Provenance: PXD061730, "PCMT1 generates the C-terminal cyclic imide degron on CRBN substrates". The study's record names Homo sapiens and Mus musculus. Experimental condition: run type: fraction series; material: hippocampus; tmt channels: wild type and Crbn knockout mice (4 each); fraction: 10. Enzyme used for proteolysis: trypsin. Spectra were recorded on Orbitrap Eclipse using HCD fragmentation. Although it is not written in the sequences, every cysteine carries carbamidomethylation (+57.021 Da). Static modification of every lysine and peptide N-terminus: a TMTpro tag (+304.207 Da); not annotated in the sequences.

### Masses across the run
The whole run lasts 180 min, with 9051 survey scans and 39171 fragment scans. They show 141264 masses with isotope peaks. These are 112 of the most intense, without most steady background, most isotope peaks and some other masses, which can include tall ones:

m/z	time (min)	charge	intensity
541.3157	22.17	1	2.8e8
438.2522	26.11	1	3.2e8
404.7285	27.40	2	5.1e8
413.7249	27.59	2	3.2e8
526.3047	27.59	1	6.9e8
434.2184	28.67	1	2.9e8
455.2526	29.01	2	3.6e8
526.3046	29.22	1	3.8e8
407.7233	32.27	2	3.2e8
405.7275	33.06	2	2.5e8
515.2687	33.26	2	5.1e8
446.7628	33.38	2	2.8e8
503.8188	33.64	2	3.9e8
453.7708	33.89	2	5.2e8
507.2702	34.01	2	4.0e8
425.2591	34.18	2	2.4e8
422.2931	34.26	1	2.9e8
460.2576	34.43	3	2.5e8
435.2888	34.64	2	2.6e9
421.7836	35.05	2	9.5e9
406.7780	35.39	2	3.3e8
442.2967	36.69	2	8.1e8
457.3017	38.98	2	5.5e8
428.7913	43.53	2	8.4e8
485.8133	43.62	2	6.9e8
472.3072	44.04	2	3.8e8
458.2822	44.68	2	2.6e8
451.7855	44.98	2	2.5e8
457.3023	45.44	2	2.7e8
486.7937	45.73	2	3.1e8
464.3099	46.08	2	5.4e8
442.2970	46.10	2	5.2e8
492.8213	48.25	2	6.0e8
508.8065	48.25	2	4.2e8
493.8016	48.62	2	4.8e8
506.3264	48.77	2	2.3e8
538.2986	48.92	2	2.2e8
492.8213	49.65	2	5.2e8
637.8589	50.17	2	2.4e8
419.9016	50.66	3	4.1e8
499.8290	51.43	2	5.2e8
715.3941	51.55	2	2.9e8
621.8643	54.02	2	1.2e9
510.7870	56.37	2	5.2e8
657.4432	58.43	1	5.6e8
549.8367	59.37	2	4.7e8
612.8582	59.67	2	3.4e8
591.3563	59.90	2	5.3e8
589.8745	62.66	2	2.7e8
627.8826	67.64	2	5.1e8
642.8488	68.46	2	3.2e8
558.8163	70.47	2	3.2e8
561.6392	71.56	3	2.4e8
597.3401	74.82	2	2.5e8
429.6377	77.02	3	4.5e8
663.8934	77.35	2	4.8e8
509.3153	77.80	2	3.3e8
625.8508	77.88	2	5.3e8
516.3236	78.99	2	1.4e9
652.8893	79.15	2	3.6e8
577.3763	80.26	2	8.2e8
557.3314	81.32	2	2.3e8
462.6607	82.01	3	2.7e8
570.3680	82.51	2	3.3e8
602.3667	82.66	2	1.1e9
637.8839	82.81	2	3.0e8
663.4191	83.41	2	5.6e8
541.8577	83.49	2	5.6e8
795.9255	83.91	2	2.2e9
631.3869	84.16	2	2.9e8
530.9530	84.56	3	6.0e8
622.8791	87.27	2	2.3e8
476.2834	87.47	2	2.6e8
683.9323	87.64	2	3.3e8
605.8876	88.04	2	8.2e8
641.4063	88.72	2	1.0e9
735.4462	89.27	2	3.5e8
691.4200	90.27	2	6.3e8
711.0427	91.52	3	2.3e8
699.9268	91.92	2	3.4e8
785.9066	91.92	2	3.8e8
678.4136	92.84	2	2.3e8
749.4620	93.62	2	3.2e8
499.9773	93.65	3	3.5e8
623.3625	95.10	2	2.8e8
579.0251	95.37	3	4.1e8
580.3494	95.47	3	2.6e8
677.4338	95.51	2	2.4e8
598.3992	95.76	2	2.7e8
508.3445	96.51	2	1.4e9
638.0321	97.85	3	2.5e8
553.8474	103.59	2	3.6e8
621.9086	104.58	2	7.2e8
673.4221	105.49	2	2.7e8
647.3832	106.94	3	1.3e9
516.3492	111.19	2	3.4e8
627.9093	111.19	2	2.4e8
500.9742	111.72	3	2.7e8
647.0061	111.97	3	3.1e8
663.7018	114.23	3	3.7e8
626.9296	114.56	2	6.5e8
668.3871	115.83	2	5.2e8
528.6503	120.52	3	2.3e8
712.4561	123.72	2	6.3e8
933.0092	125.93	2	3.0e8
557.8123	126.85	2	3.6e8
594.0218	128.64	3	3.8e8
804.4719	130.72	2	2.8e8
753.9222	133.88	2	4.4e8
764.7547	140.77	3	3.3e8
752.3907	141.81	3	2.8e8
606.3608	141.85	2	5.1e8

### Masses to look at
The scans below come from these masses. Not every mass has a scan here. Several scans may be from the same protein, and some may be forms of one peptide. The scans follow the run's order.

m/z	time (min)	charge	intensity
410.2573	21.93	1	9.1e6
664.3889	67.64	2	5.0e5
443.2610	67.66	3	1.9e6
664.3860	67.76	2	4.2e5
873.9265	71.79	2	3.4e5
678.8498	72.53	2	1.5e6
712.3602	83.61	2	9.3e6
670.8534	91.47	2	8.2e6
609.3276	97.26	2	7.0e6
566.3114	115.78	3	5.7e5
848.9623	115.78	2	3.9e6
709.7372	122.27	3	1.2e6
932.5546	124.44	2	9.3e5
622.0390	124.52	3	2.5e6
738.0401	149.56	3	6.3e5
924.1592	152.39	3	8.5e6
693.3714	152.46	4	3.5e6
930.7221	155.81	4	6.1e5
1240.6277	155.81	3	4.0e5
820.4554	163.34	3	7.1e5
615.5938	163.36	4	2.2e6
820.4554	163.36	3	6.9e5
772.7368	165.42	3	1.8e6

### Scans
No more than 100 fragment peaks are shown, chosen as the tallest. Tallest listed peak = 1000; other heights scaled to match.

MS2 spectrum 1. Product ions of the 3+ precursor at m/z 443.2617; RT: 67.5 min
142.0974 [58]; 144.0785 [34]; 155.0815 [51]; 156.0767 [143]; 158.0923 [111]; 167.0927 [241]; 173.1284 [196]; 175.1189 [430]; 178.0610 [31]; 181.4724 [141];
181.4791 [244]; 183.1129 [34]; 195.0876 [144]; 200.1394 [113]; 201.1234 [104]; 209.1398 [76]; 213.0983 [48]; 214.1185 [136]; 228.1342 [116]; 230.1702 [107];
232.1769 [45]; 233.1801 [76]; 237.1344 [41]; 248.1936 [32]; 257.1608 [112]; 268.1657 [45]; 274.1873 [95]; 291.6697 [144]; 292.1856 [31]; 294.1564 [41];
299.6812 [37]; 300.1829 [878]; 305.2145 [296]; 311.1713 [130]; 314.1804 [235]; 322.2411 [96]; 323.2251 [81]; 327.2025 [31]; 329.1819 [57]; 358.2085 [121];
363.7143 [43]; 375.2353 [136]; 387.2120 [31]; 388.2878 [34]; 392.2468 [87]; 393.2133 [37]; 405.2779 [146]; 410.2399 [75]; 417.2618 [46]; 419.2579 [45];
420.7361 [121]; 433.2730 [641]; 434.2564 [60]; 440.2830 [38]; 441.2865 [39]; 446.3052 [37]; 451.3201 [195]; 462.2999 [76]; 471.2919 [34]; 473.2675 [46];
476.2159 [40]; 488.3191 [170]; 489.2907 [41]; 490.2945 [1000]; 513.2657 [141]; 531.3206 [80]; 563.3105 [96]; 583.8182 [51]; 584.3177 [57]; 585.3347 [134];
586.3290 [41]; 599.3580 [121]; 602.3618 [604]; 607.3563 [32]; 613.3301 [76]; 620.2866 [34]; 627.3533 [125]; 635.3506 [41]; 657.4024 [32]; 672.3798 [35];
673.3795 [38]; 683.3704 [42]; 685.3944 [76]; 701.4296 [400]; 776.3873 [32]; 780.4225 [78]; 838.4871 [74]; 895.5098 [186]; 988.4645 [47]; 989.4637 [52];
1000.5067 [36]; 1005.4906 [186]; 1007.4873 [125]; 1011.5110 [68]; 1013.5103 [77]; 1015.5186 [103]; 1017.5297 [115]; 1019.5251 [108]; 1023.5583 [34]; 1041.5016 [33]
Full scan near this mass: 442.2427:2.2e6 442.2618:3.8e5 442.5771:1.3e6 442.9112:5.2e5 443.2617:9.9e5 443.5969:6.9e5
Annotation:
- 175.12: y1
- 274.19: y2
- 375.24: y3
- 488.32: y4
- 602.36: y5
- 701.43: y6
- 838.49: y7
- 895.51: y8
- 433.27: b1
- 490.29: b2
- 627.35: b3
- 314.18: b3(2+)
- 363.71: b4(2+)
- 420.74: b5(2+)
- 158.09: y1-NH3
- 257.16: y2-NH3
- 358.21: y3-NH3
- 471.29: y4-NH3
- 585.33: y5-NH3
- 473.27: b2-NH3
- 405.28: a1
- 462.30: a2
- 599.36: a3
- 167.09: int(GH-CO)
- 173.13: int(TV-CO)
- 183.11: int(TV-H2O)
- 195.09: int(GH)
- 200.14: int(NL-CO)
- 201.12: int(TV)
- 209.14: int(HV-CO)
- 214.12: int(VN)
- 228.13: int(NL)
- 237.13: int(HV)
- 294.16: int(GHV)
- 311.17: int(NLT-H2O)
- 327.20: int(VNL)
- 329.18: int(NLT)
- 305.21: tag ion
Candidates:
* QGHVNLTVR (high)

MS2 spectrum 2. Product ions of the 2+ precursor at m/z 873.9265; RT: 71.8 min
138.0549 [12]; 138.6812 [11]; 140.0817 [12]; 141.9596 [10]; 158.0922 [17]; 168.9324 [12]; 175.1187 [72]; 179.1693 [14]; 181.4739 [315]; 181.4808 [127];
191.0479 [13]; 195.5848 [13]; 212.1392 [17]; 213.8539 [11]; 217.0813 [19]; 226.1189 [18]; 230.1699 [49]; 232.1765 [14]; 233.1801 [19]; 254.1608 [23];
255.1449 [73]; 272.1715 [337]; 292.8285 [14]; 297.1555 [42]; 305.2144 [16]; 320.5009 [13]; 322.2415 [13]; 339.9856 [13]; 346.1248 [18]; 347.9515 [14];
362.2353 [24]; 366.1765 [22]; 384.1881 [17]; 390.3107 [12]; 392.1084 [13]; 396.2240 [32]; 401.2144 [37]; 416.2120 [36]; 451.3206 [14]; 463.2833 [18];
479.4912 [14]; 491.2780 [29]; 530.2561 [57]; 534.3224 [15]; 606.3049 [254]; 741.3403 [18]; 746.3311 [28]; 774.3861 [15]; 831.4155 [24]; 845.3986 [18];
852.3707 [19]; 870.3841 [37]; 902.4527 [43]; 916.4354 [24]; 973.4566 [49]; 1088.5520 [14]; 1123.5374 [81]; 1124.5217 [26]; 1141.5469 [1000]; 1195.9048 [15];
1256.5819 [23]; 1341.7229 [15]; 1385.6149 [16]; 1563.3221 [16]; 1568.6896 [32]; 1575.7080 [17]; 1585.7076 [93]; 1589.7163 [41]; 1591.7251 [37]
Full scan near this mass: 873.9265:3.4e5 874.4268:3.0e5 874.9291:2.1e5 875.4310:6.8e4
Annotation:
- 175.12: y1
- 272.17: y2
- 401.21: y3
- 530.26: y4
- 746.33: y6
- 845.40: y7
- 916.44: y8
- 973.46: y9
- 1141.55: y11
- 1256.58: y12
- 1385.61: y13
- 362.24: b1
- 491.28: b2
- 606.30: b3
- 831.42: b6
- 902.45: b7
- 1088.55: b9
- 158.09: y1-NH3
- 254.16: y2-H2O
- 255.14: y2-NH3
- 384.19: y3-NH3
- 1123.54: y11-H2O
- 1124.52: y11-NH3
- 463.28: a2
- 217.08: int(SE)
- 226.12: int(PAG)
- 297.16: int(PAGA)
- 346.12: int(SEE)
- 396.22: int(PAGAV)
- 305.21: tag ion
Candidates:
* GEDPAGAVSEEEPR (high)

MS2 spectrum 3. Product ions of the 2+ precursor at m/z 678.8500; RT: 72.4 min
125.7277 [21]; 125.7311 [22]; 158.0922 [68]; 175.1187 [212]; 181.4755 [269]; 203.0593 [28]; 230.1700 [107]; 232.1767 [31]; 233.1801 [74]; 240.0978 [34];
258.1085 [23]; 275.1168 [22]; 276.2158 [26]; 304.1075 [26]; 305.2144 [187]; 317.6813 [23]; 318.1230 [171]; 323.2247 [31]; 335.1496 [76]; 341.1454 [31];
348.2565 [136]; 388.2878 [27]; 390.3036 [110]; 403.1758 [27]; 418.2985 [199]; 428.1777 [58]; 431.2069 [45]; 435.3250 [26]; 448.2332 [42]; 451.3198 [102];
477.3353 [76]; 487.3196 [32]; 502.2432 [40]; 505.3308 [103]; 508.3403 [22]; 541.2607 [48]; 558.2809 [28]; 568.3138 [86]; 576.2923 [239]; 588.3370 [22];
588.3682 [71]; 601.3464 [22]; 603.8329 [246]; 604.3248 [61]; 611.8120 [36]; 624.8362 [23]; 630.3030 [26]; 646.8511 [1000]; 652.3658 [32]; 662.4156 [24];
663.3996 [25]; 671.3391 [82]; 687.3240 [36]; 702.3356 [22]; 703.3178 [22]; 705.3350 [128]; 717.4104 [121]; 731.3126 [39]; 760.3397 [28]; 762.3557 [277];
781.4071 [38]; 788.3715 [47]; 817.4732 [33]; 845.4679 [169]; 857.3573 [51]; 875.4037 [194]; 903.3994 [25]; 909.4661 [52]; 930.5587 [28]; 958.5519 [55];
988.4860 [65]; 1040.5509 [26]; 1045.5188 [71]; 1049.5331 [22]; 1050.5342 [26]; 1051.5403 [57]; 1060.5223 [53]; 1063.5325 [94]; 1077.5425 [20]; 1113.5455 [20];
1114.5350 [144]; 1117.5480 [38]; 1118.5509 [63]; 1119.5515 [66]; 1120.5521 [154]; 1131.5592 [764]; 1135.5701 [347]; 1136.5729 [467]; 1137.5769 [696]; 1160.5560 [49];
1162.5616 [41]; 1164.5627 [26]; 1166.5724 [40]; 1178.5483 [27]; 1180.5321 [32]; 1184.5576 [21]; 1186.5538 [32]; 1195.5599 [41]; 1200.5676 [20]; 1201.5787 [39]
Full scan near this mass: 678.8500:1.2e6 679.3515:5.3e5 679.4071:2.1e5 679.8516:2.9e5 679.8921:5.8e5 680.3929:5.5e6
Annotation:
- 175.12: y1
- 335.15: y2
- 448.23: y3
- 576.29: y4
- 705.34: y5
- 418.30: b1
- 505.33: b2
- 652.37: b3
- 781.41: b4
- 909.47: b5
- 158.09: y1-NH3
- 318.12: y2-NH3
- 431.21: y3-NH3
- 558.28: y4-H2O
- 687.32: y5-H2O
- 788.37: y6-CH4SO
- 875.40: y7-CH4SO
- 487.32: b2-H2O
- 588.37: b3-CH4SO
- 717.41: b4-CH4SO
- 845.47: b5-CH4SO
- 958.55: b6-CH4SO
- 1164.56: b7-H2O
- 390.30: a1
- 477.34: a2
- 646.85: p-CH4SO(2+)
- 305.21: tag ion
Candidates:
* LSM(ox)EQICR (high)

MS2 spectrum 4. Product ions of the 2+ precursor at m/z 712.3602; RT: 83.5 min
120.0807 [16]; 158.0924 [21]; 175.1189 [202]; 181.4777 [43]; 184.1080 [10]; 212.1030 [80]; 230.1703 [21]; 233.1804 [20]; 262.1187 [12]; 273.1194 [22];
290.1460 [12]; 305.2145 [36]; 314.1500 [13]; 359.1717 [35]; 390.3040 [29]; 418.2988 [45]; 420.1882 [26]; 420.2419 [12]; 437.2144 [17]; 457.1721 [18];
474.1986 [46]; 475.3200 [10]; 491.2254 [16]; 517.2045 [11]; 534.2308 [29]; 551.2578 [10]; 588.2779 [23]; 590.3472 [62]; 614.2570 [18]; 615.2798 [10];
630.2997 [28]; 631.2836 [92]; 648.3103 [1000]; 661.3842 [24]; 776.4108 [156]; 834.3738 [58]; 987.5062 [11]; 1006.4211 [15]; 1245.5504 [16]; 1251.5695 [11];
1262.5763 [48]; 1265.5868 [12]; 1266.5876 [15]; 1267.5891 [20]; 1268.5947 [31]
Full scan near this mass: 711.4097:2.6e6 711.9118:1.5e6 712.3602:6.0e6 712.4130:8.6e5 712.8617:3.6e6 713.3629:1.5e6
Annotation:
- 175.12: y1
- 290.15: y2
- 437.21: y3
- 551.26: y4
- 648.31: y5
- 834.37: y7
- 1006.42: y9
- 418.30: b1
- 475.32: b2
- 590.35: b3
- 661.38: b4
- 776.41: b5
- 987.51: b7
- 158.09: y1-NH3
- 273.12: y2-NH3
- 420.19: y3-NH3
- 534.23: y4-NH3
- 630.30: y5-H2O
- 631.28: y5-NH3
- 390.30: a1
- 184.11: int(PN-CO)
- 212.10: int(PN)
- 262.12: int(NF)
- 359.17: int(PNF)
- 474.20: int(DPNF)
- 120.08: imm F
- 305.21: tag ion
Candidates:
* LGDADPNFDR (high)

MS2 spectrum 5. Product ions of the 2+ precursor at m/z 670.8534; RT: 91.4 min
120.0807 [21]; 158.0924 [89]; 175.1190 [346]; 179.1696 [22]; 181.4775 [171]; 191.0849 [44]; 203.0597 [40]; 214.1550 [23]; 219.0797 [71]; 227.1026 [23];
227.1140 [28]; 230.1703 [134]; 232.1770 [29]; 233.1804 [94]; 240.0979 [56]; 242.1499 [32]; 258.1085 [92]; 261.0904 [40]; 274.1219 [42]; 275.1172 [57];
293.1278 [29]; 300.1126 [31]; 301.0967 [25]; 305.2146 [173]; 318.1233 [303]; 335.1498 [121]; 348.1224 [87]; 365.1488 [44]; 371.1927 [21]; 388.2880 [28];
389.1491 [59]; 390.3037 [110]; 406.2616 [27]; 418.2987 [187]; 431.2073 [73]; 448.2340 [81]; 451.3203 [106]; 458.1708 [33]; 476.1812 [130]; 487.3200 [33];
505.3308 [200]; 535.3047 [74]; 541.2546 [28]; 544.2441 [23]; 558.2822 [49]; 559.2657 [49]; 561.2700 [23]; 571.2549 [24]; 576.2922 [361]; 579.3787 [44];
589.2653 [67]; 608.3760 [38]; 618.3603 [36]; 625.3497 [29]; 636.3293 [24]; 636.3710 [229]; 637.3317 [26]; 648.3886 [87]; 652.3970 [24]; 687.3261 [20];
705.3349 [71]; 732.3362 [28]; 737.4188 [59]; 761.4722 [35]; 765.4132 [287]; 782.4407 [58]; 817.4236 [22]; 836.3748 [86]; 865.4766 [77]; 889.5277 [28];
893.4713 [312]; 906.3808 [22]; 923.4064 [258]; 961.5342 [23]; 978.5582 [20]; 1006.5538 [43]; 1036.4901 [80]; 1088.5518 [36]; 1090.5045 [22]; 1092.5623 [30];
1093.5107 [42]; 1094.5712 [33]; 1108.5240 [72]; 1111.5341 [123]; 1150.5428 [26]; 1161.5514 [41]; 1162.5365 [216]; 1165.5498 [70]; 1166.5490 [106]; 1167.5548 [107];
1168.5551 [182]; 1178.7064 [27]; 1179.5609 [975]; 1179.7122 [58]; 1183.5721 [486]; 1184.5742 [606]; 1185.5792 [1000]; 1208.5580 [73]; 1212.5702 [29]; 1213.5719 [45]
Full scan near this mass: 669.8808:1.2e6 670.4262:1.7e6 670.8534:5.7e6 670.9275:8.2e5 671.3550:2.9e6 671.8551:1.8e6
Against scan 3, this peptide measures about 15.99 Da lighter. Recurring here: that scan's b1, b2, y1, y2, y3, y4 and y5. Moved by the same mass: scan 3's b3 to 636.37, b4 to 765.41, b5 to 893.47.
Annotation:
- 175.12: y1
- 335.15: y2
- 448.23: y3
- 576.29: y4
- 705.33: y5
- 836.37: y6
- 923.41: y7
- 418.30: b1
- 505.33: b2
- 636.37: b3
- 765.41: b4
- 893.47: b5
- 1006.55: b6
- 158.09: y1-NH3
- 318.12: y2-NH3
- 431.21: y3-NH3
- 558.28: y4-H2O
- 559.27: y4-NH3
- 687.33: y5-H2O
- 906.38: y7-NH3
- 487.32: b2-H2O
- 618.36: b3-H2O
- 390.30: a1
- 608.38: a3
- 737.42: a4
- 865.48: a5
- 978.56: a6
- 348.12: int(SME)
- 371.19: int(EQI)
- 389.15: int(MEQ)
- 476.18: int(SMEQ)
- 305.21: tag ion
Candidates:
* LSMEQICR (high)

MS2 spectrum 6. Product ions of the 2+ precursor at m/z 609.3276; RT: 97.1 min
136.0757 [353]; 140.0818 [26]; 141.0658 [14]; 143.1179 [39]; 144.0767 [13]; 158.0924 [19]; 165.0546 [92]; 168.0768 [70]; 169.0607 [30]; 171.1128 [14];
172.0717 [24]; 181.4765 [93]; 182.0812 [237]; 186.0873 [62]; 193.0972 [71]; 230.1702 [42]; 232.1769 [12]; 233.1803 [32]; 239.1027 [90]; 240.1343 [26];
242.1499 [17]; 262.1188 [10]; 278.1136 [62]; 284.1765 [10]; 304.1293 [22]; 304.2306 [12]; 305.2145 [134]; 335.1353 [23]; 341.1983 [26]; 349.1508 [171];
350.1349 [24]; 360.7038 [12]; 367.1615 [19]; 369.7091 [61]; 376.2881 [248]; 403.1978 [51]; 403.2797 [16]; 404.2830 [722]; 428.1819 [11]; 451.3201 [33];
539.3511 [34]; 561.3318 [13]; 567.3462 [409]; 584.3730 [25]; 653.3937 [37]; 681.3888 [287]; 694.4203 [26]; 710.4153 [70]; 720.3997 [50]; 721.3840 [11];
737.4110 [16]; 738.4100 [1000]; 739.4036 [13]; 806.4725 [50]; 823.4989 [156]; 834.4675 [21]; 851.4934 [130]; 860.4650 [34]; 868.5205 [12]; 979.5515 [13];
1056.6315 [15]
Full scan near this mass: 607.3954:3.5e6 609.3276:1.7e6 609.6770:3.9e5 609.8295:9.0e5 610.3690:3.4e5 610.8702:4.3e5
Annotation:
- 182.08: y1
- 239.10: y2
- 367.16: y3
- 404.28: b1
- 567.35: b2
- 681.39: b3
- 738.41: b4
- 851.49: b5
- 979.55: b6
- 349.15: y3-H2O
- 350.13: y3-NH3
- 720.40: b4-H2O
- 721.38: b4-NH3
- 834.47: b5-NH3
- 376.29: a1
- 539.35: a2
- 653.39: a3
- 710.42: a4
- 823.50: a5
- 143.12: int(GL-CO)
- 144.08: int(NG-CO)
- 158.09: int(QG-CO)
- 171.11: int(GL)
- 172.07: int(NG)
- 186.09: int(QG)
- 242.15: int(LQ)
- 278.11: int(YN)
- 335.14: int(YNG)
- 136.08: imm Y
- 305.21: tag ion
Candidates:
* VYNGLQGY (high)

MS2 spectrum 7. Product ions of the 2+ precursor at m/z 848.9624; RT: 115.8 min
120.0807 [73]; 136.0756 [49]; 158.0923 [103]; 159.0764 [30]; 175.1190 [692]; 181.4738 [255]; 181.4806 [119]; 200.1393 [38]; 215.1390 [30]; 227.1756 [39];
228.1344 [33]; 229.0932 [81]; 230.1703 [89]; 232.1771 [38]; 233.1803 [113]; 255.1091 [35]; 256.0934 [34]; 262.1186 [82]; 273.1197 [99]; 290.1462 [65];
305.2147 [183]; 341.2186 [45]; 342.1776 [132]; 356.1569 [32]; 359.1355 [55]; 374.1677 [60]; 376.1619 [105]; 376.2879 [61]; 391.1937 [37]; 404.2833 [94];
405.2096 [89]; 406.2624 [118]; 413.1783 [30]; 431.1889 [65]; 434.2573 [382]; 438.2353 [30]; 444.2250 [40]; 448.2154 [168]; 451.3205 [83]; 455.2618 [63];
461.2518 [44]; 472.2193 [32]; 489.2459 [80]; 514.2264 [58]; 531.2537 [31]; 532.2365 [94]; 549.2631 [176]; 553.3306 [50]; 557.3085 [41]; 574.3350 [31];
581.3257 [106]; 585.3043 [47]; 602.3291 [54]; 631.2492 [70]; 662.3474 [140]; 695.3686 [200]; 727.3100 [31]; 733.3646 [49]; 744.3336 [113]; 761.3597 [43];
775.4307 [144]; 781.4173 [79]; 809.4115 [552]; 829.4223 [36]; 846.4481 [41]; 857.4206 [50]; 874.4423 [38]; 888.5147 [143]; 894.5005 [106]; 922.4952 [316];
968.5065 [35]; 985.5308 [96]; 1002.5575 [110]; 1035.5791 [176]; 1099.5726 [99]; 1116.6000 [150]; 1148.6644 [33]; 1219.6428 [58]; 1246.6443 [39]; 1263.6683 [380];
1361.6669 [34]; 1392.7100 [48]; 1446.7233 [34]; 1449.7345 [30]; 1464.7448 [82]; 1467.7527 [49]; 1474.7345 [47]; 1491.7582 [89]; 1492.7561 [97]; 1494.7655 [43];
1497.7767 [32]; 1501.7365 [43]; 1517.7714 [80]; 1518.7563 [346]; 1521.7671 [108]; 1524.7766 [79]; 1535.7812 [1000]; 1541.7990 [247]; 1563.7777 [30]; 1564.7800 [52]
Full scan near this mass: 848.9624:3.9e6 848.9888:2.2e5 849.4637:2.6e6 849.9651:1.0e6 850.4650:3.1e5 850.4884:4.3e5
Annotation:
- 175.12: y1
- 290.15: y2
- 391.19: y3
- 448.22: y4
- 549.26: y5
- 662.35: y6
- 775.43: y7
- 888.51: y8
- 1002.56: y9
- 1116.60: y10
- 1263.67: y11
- 434.26: b1
- 581.33: b2
- 695.37: b3
- 809.41: b4
- 922.50: b5
- 1035.58: b6
- 1148.66: b7
- 158.09: y1-NH3
- 273.12: y2-NH3
- 374.17: y3-NH3
- 431.19: y4-NH3
- 531.25: y5-H2O
- 532.24: y5-NH3
- 985.53: y9-NH3
- 1099.57: y10-NH3
- 1246.64: y11-NH3
- 406.26: a1
- 553.33: a2
- 781.42: a4
- 894.50: a5
- 159.08: int(TG)
- 200.14: int(NL-CO)
- 215.14: int(IT)
- 227.18: int(LL)
- 228.13: int(NL)
- 229.09: int(NN)
- 262.12: int(FN)
- 341.22: int(NLL)
- 342.18: int(NNL)
- 376.16: int(FNN)
- 455.26: int(NNLL)
- 489.25: int(FNNL)
- 120.08: imm F
- 305.21: tag ion
Candidates:
* EFNNLLITGTDR (high)

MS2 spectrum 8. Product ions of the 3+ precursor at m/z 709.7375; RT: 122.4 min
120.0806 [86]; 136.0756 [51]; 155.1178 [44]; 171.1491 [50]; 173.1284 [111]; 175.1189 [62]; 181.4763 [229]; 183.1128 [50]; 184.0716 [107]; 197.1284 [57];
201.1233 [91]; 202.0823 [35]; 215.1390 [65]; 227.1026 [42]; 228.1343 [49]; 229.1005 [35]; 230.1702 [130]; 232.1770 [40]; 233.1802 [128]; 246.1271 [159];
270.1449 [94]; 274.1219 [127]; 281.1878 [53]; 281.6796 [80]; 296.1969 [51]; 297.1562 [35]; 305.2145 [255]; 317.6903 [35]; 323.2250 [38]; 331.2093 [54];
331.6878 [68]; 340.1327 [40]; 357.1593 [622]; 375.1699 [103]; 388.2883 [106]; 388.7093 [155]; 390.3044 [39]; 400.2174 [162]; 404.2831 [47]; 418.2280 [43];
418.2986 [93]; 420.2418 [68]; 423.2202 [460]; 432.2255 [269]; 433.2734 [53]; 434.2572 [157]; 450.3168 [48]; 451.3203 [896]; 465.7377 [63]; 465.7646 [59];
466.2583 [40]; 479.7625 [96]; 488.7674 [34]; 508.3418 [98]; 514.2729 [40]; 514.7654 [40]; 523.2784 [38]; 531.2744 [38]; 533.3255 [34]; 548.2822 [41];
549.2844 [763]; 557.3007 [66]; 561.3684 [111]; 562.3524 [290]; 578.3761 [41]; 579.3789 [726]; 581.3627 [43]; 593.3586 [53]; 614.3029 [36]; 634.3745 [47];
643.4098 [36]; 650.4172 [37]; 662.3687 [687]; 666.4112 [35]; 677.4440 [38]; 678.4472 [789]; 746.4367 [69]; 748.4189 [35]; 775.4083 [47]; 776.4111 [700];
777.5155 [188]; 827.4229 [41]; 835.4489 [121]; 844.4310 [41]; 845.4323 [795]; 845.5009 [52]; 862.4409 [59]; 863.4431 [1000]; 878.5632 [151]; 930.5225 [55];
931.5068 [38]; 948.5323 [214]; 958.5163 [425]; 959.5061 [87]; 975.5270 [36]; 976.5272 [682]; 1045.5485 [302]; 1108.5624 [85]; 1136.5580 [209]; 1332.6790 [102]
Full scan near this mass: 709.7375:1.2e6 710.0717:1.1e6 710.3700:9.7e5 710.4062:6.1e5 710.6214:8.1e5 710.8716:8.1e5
Annotation:
- 451.32: y1
- 579.38: y2
- 678.45: y3
- 777.52: y4
- 878.56: y5
- 434.26: b1
- 549.28: b2
- 662.37: b3
- 776.41: b4
- 863.44: b5
- 976.53: b6
- 1136.56: b7
- 561.37: y2-H2O
- 562.35: y2-NH3
- 281.68: y2-NH3(2+)
- 531.27: b2-H2O
- 845.43: b5-H2O
- 958.52: b6-H2O
- 959.51: b6-NH3
- 1332.68: b9-H2O
- 634.37: a3
- 748.42: a4
- 835.45: a5
- 948.53: a6
- 1108.56: a7
- 173.13: int(SL-CO)
- 183.11: int(SL-H2O)
- 184.07: int(NS-H2O)
- 197.13: int(LT-H2O)
- 201.12: int(SL)
- 202.08: int(NS)
- 215.14: int(LT)
- 228.13: int(IN)
- 246.13: int(LC-CO)
- 274.12: int(LC)
- 357.16: int(CLT-H2O)
- 375.17: int(CLT)
- 305.21: tag ion
Candidates:
* EDINSLCLTVVQK (high)

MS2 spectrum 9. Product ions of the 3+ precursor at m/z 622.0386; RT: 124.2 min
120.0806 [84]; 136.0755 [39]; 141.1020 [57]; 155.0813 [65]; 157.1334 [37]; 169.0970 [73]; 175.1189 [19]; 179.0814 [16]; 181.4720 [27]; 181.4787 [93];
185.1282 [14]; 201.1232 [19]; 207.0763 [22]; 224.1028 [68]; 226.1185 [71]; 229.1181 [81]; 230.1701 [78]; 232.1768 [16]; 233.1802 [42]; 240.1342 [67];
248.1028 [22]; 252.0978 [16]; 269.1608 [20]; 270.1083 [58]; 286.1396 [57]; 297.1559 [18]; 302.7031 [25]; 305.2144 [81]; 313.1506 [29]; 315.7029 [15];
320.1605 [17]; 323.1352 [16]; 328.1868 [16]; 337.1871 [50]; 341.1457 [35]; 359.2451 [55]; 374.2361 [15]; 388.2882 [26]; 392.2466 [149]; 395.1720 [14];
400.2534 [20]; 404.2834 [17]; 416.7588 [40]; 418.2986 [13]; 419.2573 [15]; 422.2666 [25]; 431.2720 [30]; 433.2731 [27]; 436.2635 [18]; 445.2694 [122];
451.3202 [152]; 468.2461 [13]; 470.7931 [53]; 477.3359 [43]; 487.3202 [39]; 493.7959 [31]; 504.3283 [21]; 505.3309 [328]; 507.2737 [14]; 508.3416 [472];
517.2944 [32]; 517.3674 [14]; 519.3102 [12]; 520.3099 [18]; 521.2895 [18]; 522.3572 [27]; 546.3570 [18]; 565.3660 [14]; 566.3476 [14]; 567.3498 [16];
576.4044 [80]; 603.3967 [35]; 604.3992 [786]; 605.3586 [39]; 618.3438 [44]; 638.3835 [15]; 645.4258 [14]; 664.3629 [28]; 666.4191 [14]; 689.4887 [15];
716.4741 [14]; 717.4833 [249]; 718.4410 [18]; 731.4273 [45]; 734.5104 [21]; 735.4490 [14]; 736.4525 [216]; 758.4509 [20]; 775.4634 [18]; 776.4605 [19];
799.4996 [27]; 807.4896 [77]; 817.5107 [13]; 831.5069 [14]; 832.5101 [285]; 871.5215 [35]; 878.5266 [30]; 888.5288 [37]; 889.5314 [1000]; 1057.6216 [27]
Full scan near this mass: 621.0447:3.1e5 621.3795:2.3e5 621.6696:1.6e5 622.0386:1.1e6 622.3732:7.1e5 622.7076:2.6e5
Annotation:
- 451.32: y1
- 508.34: y2
- 736.45: y4
- 807.49: y5
- 878.53: y6
- 392.25: b1
- 505.33: b2
- 604.40: b3
- 717.48: b4
- 832.51: b5
- 889.53: b6
- 1057.62: b8
- 605.36: y3-H2O
- 718.44: y4-H2O
- 487.32: b2-H2O
- 871.52: b6-H2O
- 477.34: a2
- 576.40: a3
- 689.49: a4
- 141.10: int(PA-CO)
- 155.08: int(GP)
- 157.13: int(AL-CO)
- 169.10: int(PA)
- 185.13: int(AL)
- 201.12: int(LD-CO)
- 226.12: int(GPA)
- 229.12: int(LD)
- 240.13: int(PAA)
- 270.11: int(DGP)
- 286.14: int(LDG)
- 297.16: int(GPAA)
- 328.19: int(VLD)
- 341.15: int(DGPA)
- 468.25: int(PAALD)
- 305.21: tag ion
Candidates:
* SLVLDGPAALDGK (high)

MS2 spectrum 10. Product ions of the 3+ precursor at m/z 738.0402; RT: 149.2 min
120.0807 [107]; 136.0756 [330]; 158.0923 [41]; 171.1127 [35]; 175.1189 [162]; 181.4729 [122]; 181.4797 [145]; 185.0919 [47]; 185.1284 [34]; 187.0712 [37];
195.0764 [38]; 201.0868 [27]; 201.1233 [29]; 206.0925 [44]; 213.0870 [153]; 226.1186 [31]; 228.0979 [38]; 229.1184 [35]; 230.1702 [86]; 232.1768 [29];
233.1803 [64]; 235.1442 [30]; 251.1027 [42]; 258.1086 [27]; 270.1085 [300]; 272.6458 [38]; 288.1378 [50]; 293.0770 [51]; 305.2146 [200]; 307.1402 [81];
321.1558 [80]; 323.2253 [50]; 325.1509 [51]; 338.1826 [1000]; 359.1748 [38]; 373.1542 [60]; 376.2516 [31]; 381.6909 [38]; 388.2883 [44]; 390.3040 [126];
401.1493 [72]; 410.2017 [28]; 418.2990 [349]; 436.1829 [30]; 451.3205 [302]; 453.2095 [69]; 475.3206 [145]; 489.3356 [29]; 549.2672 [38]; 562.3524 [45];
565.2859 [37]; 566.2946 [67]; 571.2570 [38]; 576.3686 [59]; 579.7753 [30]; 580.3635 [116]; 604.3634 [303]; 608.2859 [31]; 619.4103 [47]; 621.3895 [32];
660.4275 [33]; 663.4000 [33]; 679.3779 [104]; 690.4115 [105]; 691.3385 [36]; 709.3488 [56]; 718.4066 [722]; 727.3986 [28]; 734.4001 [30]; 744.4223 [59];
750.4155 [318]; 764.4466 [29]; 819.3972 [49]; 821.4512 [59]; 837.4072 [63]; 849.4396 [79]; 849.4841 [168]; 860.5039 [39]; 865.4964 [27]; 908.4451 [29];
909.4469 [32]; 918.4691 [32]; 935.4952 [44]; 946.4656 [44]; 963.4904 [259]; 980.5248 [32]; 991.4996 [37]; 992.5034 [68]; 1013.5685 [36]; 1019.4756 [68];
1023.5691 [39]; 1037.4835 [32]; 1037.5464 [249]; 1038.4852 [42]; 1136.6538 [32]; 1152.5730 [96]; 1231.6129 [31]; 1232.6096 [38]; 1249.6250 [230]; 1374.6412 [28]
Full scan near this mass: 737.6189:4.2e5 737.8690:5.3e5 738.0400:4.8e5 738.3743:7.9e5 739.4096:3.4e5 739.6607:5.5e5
Annotation:
- 175.12: y1
- 338.18: y2
- 453.21: y3
- 566.29: y4
- 679.38: y5
- 750.42: y6
- 849.48: y7
- 980.52: y8
- 1037.55: y9
- 1152.57: y10
- 1249.63: y11
- 418.30: b1
- 475.32: b2
- 604.36: b3
- 718.41: b4
- 849.44: b5
- 963.49: b6
- 158.09: y1-NH3
- 321.16: y2-NH3
- 436.18: y3-NH3
- 549.27: y4-NH3
- 1231.61: y11-H2O
- 946.47: b6-NH3
- 390.30: a1
- 576.37: a3
- 690.41: a4
- 821.45: a5
- 935.50: a6
- 171.11: int(VA)
- 185.09: int(PD-CO)
- 185.13: int(AL)
- 187.07: int(GE)
- 201.12: int(LD-CO)
- 213.09: int(PD)
- 229.12: int(LD)
- 270.11: int(PDG)
- 288.14: int(GMV)
- 359.17: int(GMVA)
- 401.15: int(PDGM)
- 571.26: int(PDGMVA)
- 136.08: imm Y
- 305.21: tag ion
- 1232.61: y11-H2O isotope
Candidates:
* IGENMNPDGMVALLDYR (high)

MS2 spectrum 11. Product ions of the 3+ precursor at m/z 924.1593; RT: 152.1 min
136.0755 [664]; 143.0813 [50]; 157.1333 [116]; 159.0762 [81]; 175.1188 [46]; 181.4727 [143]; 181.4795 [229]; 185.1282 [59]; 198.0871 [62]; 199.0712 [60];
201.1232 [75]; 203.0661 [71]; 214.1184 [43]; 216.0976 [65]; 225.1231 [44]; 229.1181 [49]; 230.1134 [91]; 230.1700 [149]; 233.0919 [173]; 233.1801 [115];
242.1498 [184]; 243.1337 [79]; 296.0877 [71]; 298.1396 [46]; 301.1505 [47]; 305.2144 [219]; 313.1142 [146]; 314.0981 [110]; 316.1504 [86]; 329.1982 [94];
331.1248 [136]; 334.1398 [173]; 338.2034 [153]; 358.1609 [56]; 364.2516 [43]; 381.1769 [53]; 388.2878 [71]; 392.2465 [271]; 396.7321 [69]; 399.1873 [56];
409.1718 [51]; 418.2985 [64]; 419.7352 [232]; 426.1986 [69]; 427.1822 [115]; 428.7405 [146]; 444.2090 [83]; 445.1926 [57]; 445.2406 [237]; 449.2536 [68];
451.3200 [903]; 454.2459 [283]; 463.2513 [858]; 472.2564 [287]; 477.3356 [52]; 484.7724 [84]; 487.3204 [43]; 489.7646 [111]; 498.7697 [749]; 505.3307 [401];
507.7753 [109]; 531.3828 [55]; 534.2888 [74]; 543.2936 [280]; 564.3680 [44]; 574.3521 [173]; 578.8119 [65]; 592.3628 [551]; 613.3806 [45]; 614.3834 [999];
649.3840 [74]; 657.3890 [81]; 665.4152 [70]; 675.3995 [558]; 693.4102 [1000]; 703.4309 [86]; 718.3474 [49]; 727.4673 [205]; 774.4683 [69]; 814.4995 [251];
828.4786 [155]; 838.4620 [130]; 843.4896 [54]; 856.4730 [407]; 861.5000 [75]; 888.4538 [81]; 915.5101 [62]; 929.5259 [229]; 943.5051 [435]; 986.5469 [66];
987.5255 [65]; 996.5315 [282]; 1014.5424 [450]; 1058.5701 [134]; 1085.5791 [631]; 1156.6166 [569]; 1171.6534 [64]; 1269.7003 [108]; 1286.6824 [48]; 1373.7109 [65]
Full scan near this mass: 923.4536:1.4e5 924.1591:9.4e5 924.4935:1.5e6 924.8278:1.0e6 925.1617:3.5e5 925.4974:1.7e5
Annotation:
- 451.32: y1
- 614.38: y2
- 727.47: y3
- 814.50: y4
- 929.53: y5
- 1058.57: y6
- 1171.65: y7
- 1286.68: y8
- 1373.71: y9
- 392.25: b1
- 505.33: b2
- 592.36: b3
- 693.41: b4
- 856.47: b5
- 943.51: b6
- 1014.54: b7
- 1085.58: b8
- 1156.62: b9
- 1269.70: b10
- 487.32: b2-H2O
- 574.35: b3-H2O
- 675.40: b4-H2O
- 838.46: b5-H2O
- 996.53: b7-H2O
- 364.25: a1
- 477.34: a2
- 564.37: a3
- 665.42: a4
- 828.48: a5
- 915.51: a6
- 986.55: a7
- 143.08: int(AA)
- 157.13: int(AL-CO)
- 159.08: int(SA)
- 185.13: int(AL)
- 198.09: int(QS-H2O)
- 201.12: int(LS)
- 203.07: int(SD)
- 214.12: int(AAA)
- 216.10: int(QS)
- 225.12: int(LE-H2O)
- 229.12: int(DL)
- 230.11: int(SAA)
- 242.15: int(LQ)
- 243.13: int(LE)
- 298.14: int(SDL-H2O)
- 301.15: int(SAAA)
- 313.11: int(QSD-H2O)
- 316.15: int(SDL)
- 331.12: int(QSD)
- 358.16: int(DLE)
- 444.21: int(LQSD)
- 445.19: int(SDLE)
- 136.08: imm Y
- 305.21: tag ion
Candidates:
* SLSTYSAAALQSDLEDSLYK (high)

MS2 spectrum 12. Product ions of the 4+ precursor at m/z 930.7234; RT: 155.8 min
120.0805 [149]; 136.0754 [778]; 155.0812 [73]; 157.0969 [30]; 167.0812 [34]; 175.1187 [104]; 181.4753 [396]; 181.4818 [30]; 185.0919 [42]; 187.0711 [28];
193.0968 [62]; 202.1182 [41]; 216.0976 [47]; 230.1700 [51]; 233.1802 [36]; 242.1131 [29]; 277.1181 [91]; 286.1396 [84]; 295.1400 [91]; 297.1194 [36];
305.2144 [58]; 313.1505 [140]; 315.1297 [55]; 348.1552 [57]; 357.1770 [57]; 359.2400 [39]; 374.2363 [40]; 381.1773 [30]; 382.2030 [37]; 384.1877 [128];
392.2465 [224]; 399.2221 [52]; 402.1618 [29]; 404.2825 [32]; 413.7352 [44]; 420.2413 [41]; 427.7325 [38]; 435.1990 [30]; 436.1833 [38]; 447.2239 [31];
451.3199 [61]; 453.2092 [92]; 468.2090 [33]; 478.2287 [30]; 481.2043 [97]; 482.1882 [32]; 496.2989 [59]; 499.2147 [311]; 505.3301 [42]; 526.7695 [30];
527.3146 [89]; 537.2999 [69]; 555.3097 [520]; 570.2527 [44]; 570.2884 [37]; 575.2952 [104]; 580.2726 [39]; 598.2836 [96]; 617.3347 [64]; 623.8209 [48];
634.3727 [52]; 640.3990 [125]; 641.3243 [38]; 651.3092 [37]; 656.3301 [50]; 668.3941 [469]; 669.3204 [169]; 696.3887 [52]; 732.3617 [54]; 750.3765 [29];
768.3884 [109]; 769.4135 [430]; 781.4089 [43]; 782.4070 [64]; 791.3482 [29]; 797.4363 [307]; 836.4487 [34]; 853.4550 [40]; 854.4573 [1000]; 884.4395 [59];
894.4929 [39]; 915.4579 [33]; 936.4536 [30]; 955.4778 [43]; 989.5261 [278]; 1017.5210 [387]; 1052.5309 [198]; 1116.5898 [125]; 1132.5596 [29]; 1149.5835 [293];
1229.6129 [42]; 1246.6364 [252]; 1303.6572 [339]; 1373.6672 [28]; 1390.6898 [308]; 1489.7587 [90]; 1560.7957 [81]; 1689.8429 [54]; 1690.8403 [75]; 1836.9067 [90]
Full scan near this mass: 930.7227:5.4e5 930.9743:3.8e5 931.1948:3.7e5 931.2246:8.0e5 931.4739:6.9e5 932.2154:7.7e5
Annotation:
- 175.12: y1
- 359.24: y3
- 496.30: y4
- 656.33: y5
- 769.41: y6
- 884.44: y7
- 955.48: y8
- 1052.53: y9
- 526.77: y9(2+)
- 1149.58: y10
- 575.30: y10(2+)
- 1246.64: y11
- 623.82: y11(2+)
- 1303.66: y12
- 1390.69: y13
- 1489.76: y14
- 1560.80: y15
- 1689.84: y16
- 1836.91: y17
- 392.25: b1
- 555.31: b2
- 668.39: b3
- 797.44: b4
- 854.46: b5
- 1017.52: b6
- 1116.59: b7
- 1132.56: y10-NH3
- 1229.61: y11-NH3
- 1373.67: y13-NH3
- 537.30: b2-H2O
- 836.45: b5-H2O
- 527.31: a2
- 640.40: a3
- 989.53: a6
- 155.08: int(GP)
- 157.10: int(PS-CO)
- 167.08: int(PS-H2O)
- 185.09: int(PS)
- 187.07: int(EG)
- 216.10: int(SQ)
- 242.11: int(SGP)
- 277.12: int(FE)
- 286.14: int(ADV)
- 295.14: int(PSQ-H2O)
- 313.15: int(PSQ)
- 315.13: int(QAD)
- 348.16: int(FEA)
- 357.18: int(ADVA)
- 381.18: int(PPAD)
- 384.19: int(PSQA)
- 402.16: int(SQAD)
- 447.22: int(YVPS)
- 478.23: int(PPPAD)
- 499.21: int(PSQAD)
- 598.28: int(PSQADV)
- 120.08: imm F
- 136.08: imm Y
- 305.21: tag ion
- 1690.84: y16 isotope
Candidates:
* SYIEGYVPSQADVAVFEAVSGPPPADLCHALR (high)

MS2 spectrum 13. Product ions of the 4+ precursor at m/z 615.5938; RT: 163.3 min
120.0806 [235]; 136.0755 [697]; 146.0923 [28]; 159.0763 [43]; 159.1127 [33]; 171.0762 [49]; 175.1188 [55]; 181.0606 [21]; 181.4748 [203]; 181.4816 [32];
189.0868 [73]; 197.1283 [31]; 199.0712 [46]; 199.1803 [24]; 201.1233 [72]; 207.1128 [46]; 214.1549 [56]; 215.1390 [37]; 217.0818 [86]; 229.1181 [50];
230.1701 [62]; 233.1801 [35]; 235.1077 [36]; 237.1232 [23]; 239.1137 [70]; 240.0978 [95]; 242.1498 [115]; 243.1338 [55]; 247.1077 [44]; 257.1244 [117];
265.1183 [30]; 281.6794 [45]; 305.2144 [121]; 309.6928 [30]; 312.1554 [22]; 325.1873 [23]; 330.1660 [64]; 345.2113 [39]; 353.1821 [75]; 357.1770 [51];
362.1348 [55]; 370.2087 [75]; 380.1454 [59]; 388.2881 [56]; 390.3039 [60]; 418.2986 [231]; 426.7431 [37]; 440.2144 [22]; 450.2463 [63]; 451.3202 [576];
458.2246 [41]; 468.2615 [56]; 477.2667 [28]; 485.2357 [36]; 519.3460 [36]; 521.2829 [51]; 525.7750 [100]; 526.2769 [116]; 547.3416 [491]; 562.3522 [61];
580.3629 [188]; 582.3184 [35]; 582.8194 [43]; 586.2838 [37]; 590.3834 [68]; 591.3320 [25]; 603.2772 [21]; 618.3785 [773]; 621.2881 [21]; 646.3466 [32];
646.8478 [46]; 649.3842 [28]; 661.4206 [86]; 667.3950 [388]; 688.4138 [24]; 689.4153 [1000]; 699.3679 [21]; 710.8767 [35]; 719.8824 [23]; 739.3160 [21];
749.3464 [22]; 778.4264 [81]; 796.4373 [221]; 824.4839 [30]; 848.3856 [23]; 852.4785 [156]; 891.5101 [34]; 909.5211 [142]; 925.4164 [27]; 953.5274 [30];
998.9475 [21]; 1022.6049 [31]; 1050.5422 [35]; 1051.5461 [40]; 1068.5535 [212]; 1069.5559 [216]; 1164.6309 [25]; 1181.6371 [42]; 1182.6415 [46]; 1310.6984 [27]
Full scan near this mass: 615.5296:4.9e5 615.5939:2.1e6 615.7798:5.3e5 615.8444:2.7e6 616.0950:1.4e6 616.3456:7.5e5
Annotation:
- 451.32: y1
- 580.36: y2
- 667.40: y3
- 796.44: y4
- 909.52: y5
- 1022.60: y6
- 418.30: b1
- 547.34: b2
- 618.38: b3
- 689.42: b4
- 852.48: b5
- 953.53: b6
- 1068.55: b7
- 1181.64: b8
- 562.35: y2-H2O
- 281.68: y2-H2O(2+)
- 649.38: y3-H2O
- 778.43: y4-H2O
- 891.51: y5-H2O
- 1050.54: b7-H2O
- 390.30: a1
- 519.35: a2
- 590.38: a3
- 661.42: a4
- 824.48: a5
- 189.09: int(TD-CO)
- 199.07: int(TD-H2O)
- 201.12: int(DL-CO)
- 207.11: int(AY-CO)
- 214.15: int(LQ-CO)
- 215.14: int(LE-CO)
- 217.08: int(TD)
- 229.12: int(DL)
- 235.11: int(AY)
- 237.12: int(YT-CO)
- 242.15: int(LQ)
- 243.13: int(LE)
- 247.11: int(YT-H2O)
- 257.12: int(QQ)
- 265.12: int(YT)
- 312.16: int(TDL-H2O)
- 330.17: int(TDL)
- 357.18: int(DLQ)
- 362.13: int(YTD-H2O)
- 370.21: int(LQQ)
- 380.15: int(YTD)
- 458.22: int(TDLQ)
- 485.24: int(DLQQ)
- 136.08: imm Y
- 305.21: tag ion
- 1051.55: b7-H2O isotope
- 1069.56: b7 isotope
- 1182.64: b8 isotope
Candidates:
* LEAAYTDLQQILESEK (high)

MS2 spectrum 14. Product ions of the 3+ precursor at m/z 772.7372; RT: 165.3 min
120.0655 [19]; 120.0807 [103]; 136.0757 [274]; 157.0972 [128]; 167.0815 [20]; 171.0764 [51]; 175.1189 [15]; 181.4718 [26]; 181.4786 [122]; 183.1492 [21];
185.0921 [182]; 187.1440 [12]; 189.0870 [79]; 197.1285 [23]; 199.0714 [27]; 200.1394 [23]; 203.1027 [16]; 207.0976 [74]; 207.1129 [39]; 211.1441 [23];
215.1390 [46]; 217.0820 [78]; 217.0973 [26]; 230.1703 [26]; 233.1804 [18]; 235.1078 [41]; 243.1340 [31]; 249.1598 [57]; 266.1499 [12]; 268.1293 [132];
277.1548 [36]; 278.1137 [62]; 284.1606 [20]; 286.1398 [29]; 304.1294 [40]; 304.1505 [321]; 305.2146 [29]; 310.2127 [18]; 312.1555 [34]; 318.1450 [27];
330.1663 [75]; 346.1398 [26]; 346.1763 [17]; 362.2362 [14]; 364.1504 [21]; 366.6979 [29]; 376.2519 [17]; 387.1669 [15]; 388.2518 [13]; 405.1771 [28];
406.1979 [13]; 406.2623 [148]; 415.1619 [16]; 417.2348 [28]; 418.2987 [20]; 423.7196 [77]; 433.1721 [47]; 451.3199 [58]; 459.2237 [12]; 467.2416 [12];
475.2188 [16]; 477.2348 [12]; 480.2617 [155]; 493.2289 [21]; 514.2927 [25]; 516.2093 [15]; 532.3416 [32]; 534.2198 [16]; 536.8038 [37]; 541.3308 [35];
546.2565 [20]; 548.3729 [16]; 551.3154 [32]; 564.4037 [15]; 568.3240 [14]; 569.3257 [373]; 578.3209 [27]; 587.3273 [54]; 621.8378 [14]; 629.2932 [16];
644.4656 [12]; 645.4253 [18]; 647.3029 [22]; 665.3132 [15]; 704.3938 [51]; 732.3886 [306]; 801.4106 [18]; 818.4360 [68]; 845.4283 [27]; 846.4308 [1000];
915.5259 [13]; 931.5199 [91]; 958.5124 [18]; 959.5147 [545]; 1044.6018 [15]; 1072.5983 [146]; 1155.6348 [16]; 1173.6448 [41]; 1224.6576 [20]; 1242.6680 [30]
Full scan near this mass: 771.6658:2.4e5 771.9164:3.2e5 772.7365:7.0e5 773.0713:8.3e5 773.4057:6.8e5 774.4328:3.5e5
Annotation:
- 120.07: y1
- 207.10: y2
- 304.15: y3
- 417.23: y4
- 406.26: b1
- 569.33: b2
- 732.39: b3
- 846.43: b4
- 959.51: b5
- 1072.60: b6
- 1173.64: b7
- 189.09: y2-H2O
- 286.14: y3-H2O
- 551.32: b2-H2O
- 1155.63: b7-H2O
- 1242.67: b8-H2O
- 541.33: a2
- 704.39: a3
- 818.44: a4
- 931.52: a5
- 1044.60: a6
- 157.10: int(PS-CO)
- 167.08: int(PS-H2O)
- 183.15: int(LP-CO)
- 185.09: int(PS)
- 187.14: int(IT-CO)
- 197.13: int(IT-H2O)
- 199.07: int(SE-H2O)
- 207.11: int(SF-CO)
- 211.14: int(LP)
- 215.14: int(IT)
- 217.08: int(SE)
- 217.10: int(SF-H2O)
- 235.11: int(SF)
- 243.13: int(EL)
- 249.16: int(LY-CO)
- 277.15: int(LY)
- 278.11: int(YN)
- 312.16: int(SEL-H2O)
- 330.17: int(SEL)
- 346.14: int(FSE-H2O)
- 364.15: int(FSE)
- 406.20: int(ELY)
- 477.23: int(FSEL)
- 493.23: int(SELY)
- 120.08: imm F
- 136.08: imm Y
- 305.21: tag ion
Candidates:
* TYYNLITSFSELYLPST (high)

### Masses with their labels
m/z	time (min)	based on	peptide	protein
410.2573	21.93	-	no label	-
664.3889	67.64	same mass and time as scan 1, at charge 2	QGHVNLTVR	Magi1
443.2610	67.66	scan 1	QGHVNLTVR	Magi1
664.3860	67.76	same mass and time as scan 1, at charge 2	QGHVNLTVR	Magi1
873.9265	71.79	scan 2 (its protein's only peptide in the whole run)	GEDPAGAVSEEEPR	R3hcc1 (rests on one peptide)
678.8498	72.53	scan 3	LSM(ox)EQICR	Sik3
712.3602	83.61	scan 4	LGDADPNFDR	Sik3
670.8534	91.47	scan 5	LSMEQICR	Sik3
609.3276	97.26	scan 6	VYNGLQGY	Dnajb11
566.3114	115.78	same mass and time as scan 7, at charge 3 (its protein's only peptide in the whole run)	EFNNLLITGTDR	Ppfia1 (rests on one peptide)
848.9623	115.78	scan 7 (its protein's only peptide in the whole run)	EFNNLLITGTDR	Ppfia1 (rests on one peptide)
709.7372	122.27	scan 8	EDINSLCLTVVQK	Hmgcs1
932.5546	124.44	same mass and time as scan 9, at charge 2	SLVLDGPAALDGK	Magi1
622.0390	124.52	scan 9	SLVLDGPAALDGK	Magi1
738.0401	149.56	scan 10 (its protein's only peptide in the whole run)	IGENMNPDGMVALLDYR	Tpt1 (rests on one peptide)
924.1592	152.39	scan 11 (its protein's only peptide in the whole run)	SLSTYSAAALQSDLEDSLYK	Srcin1 (rests on one peptide)
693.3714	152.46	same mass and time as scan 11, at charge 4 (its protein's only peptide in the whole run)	SLSTYSAAALQSDLEDSLYK	Srcin1 (rests on one peptide)
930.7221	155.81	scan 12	SYIEGYVPSQADVAVFEAVSGPPPADLCHALR	Eef1b
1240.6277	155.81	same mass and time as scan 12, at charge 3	SYIEGYVPSQADVAVFEAVSGPPPADLCHALR	Eef1b
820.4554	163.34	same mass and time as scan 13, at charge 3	LEAAYTDLQQILESEK	Tbca
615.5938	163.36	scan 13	LEAAYTDLQQILESEK	Tbca
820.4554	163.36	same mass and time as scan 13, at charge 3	LEAAYTDLQQILESEK	Tbca
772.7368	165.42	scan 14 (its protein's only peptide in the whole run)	TYYNLITSFSELYLPST	Enoph1 (rests on one peptide)

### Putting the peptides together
- Scans 1 and 9: 2 peptides of Membrane-associated guanylate kinase, WW and PDZ domain-containing protein 1 (Magi1, Q6RHR9). These scans cover residues 492-504 and 906-914 of its 1471 residues.
- Scans 3, 4 and 5: 2 peptides of Serine/threonine-protein kinase SIK3 (Sik3, Q6P4S6). These scans cover residues 306-313 and 319-328 of its 1369 residues.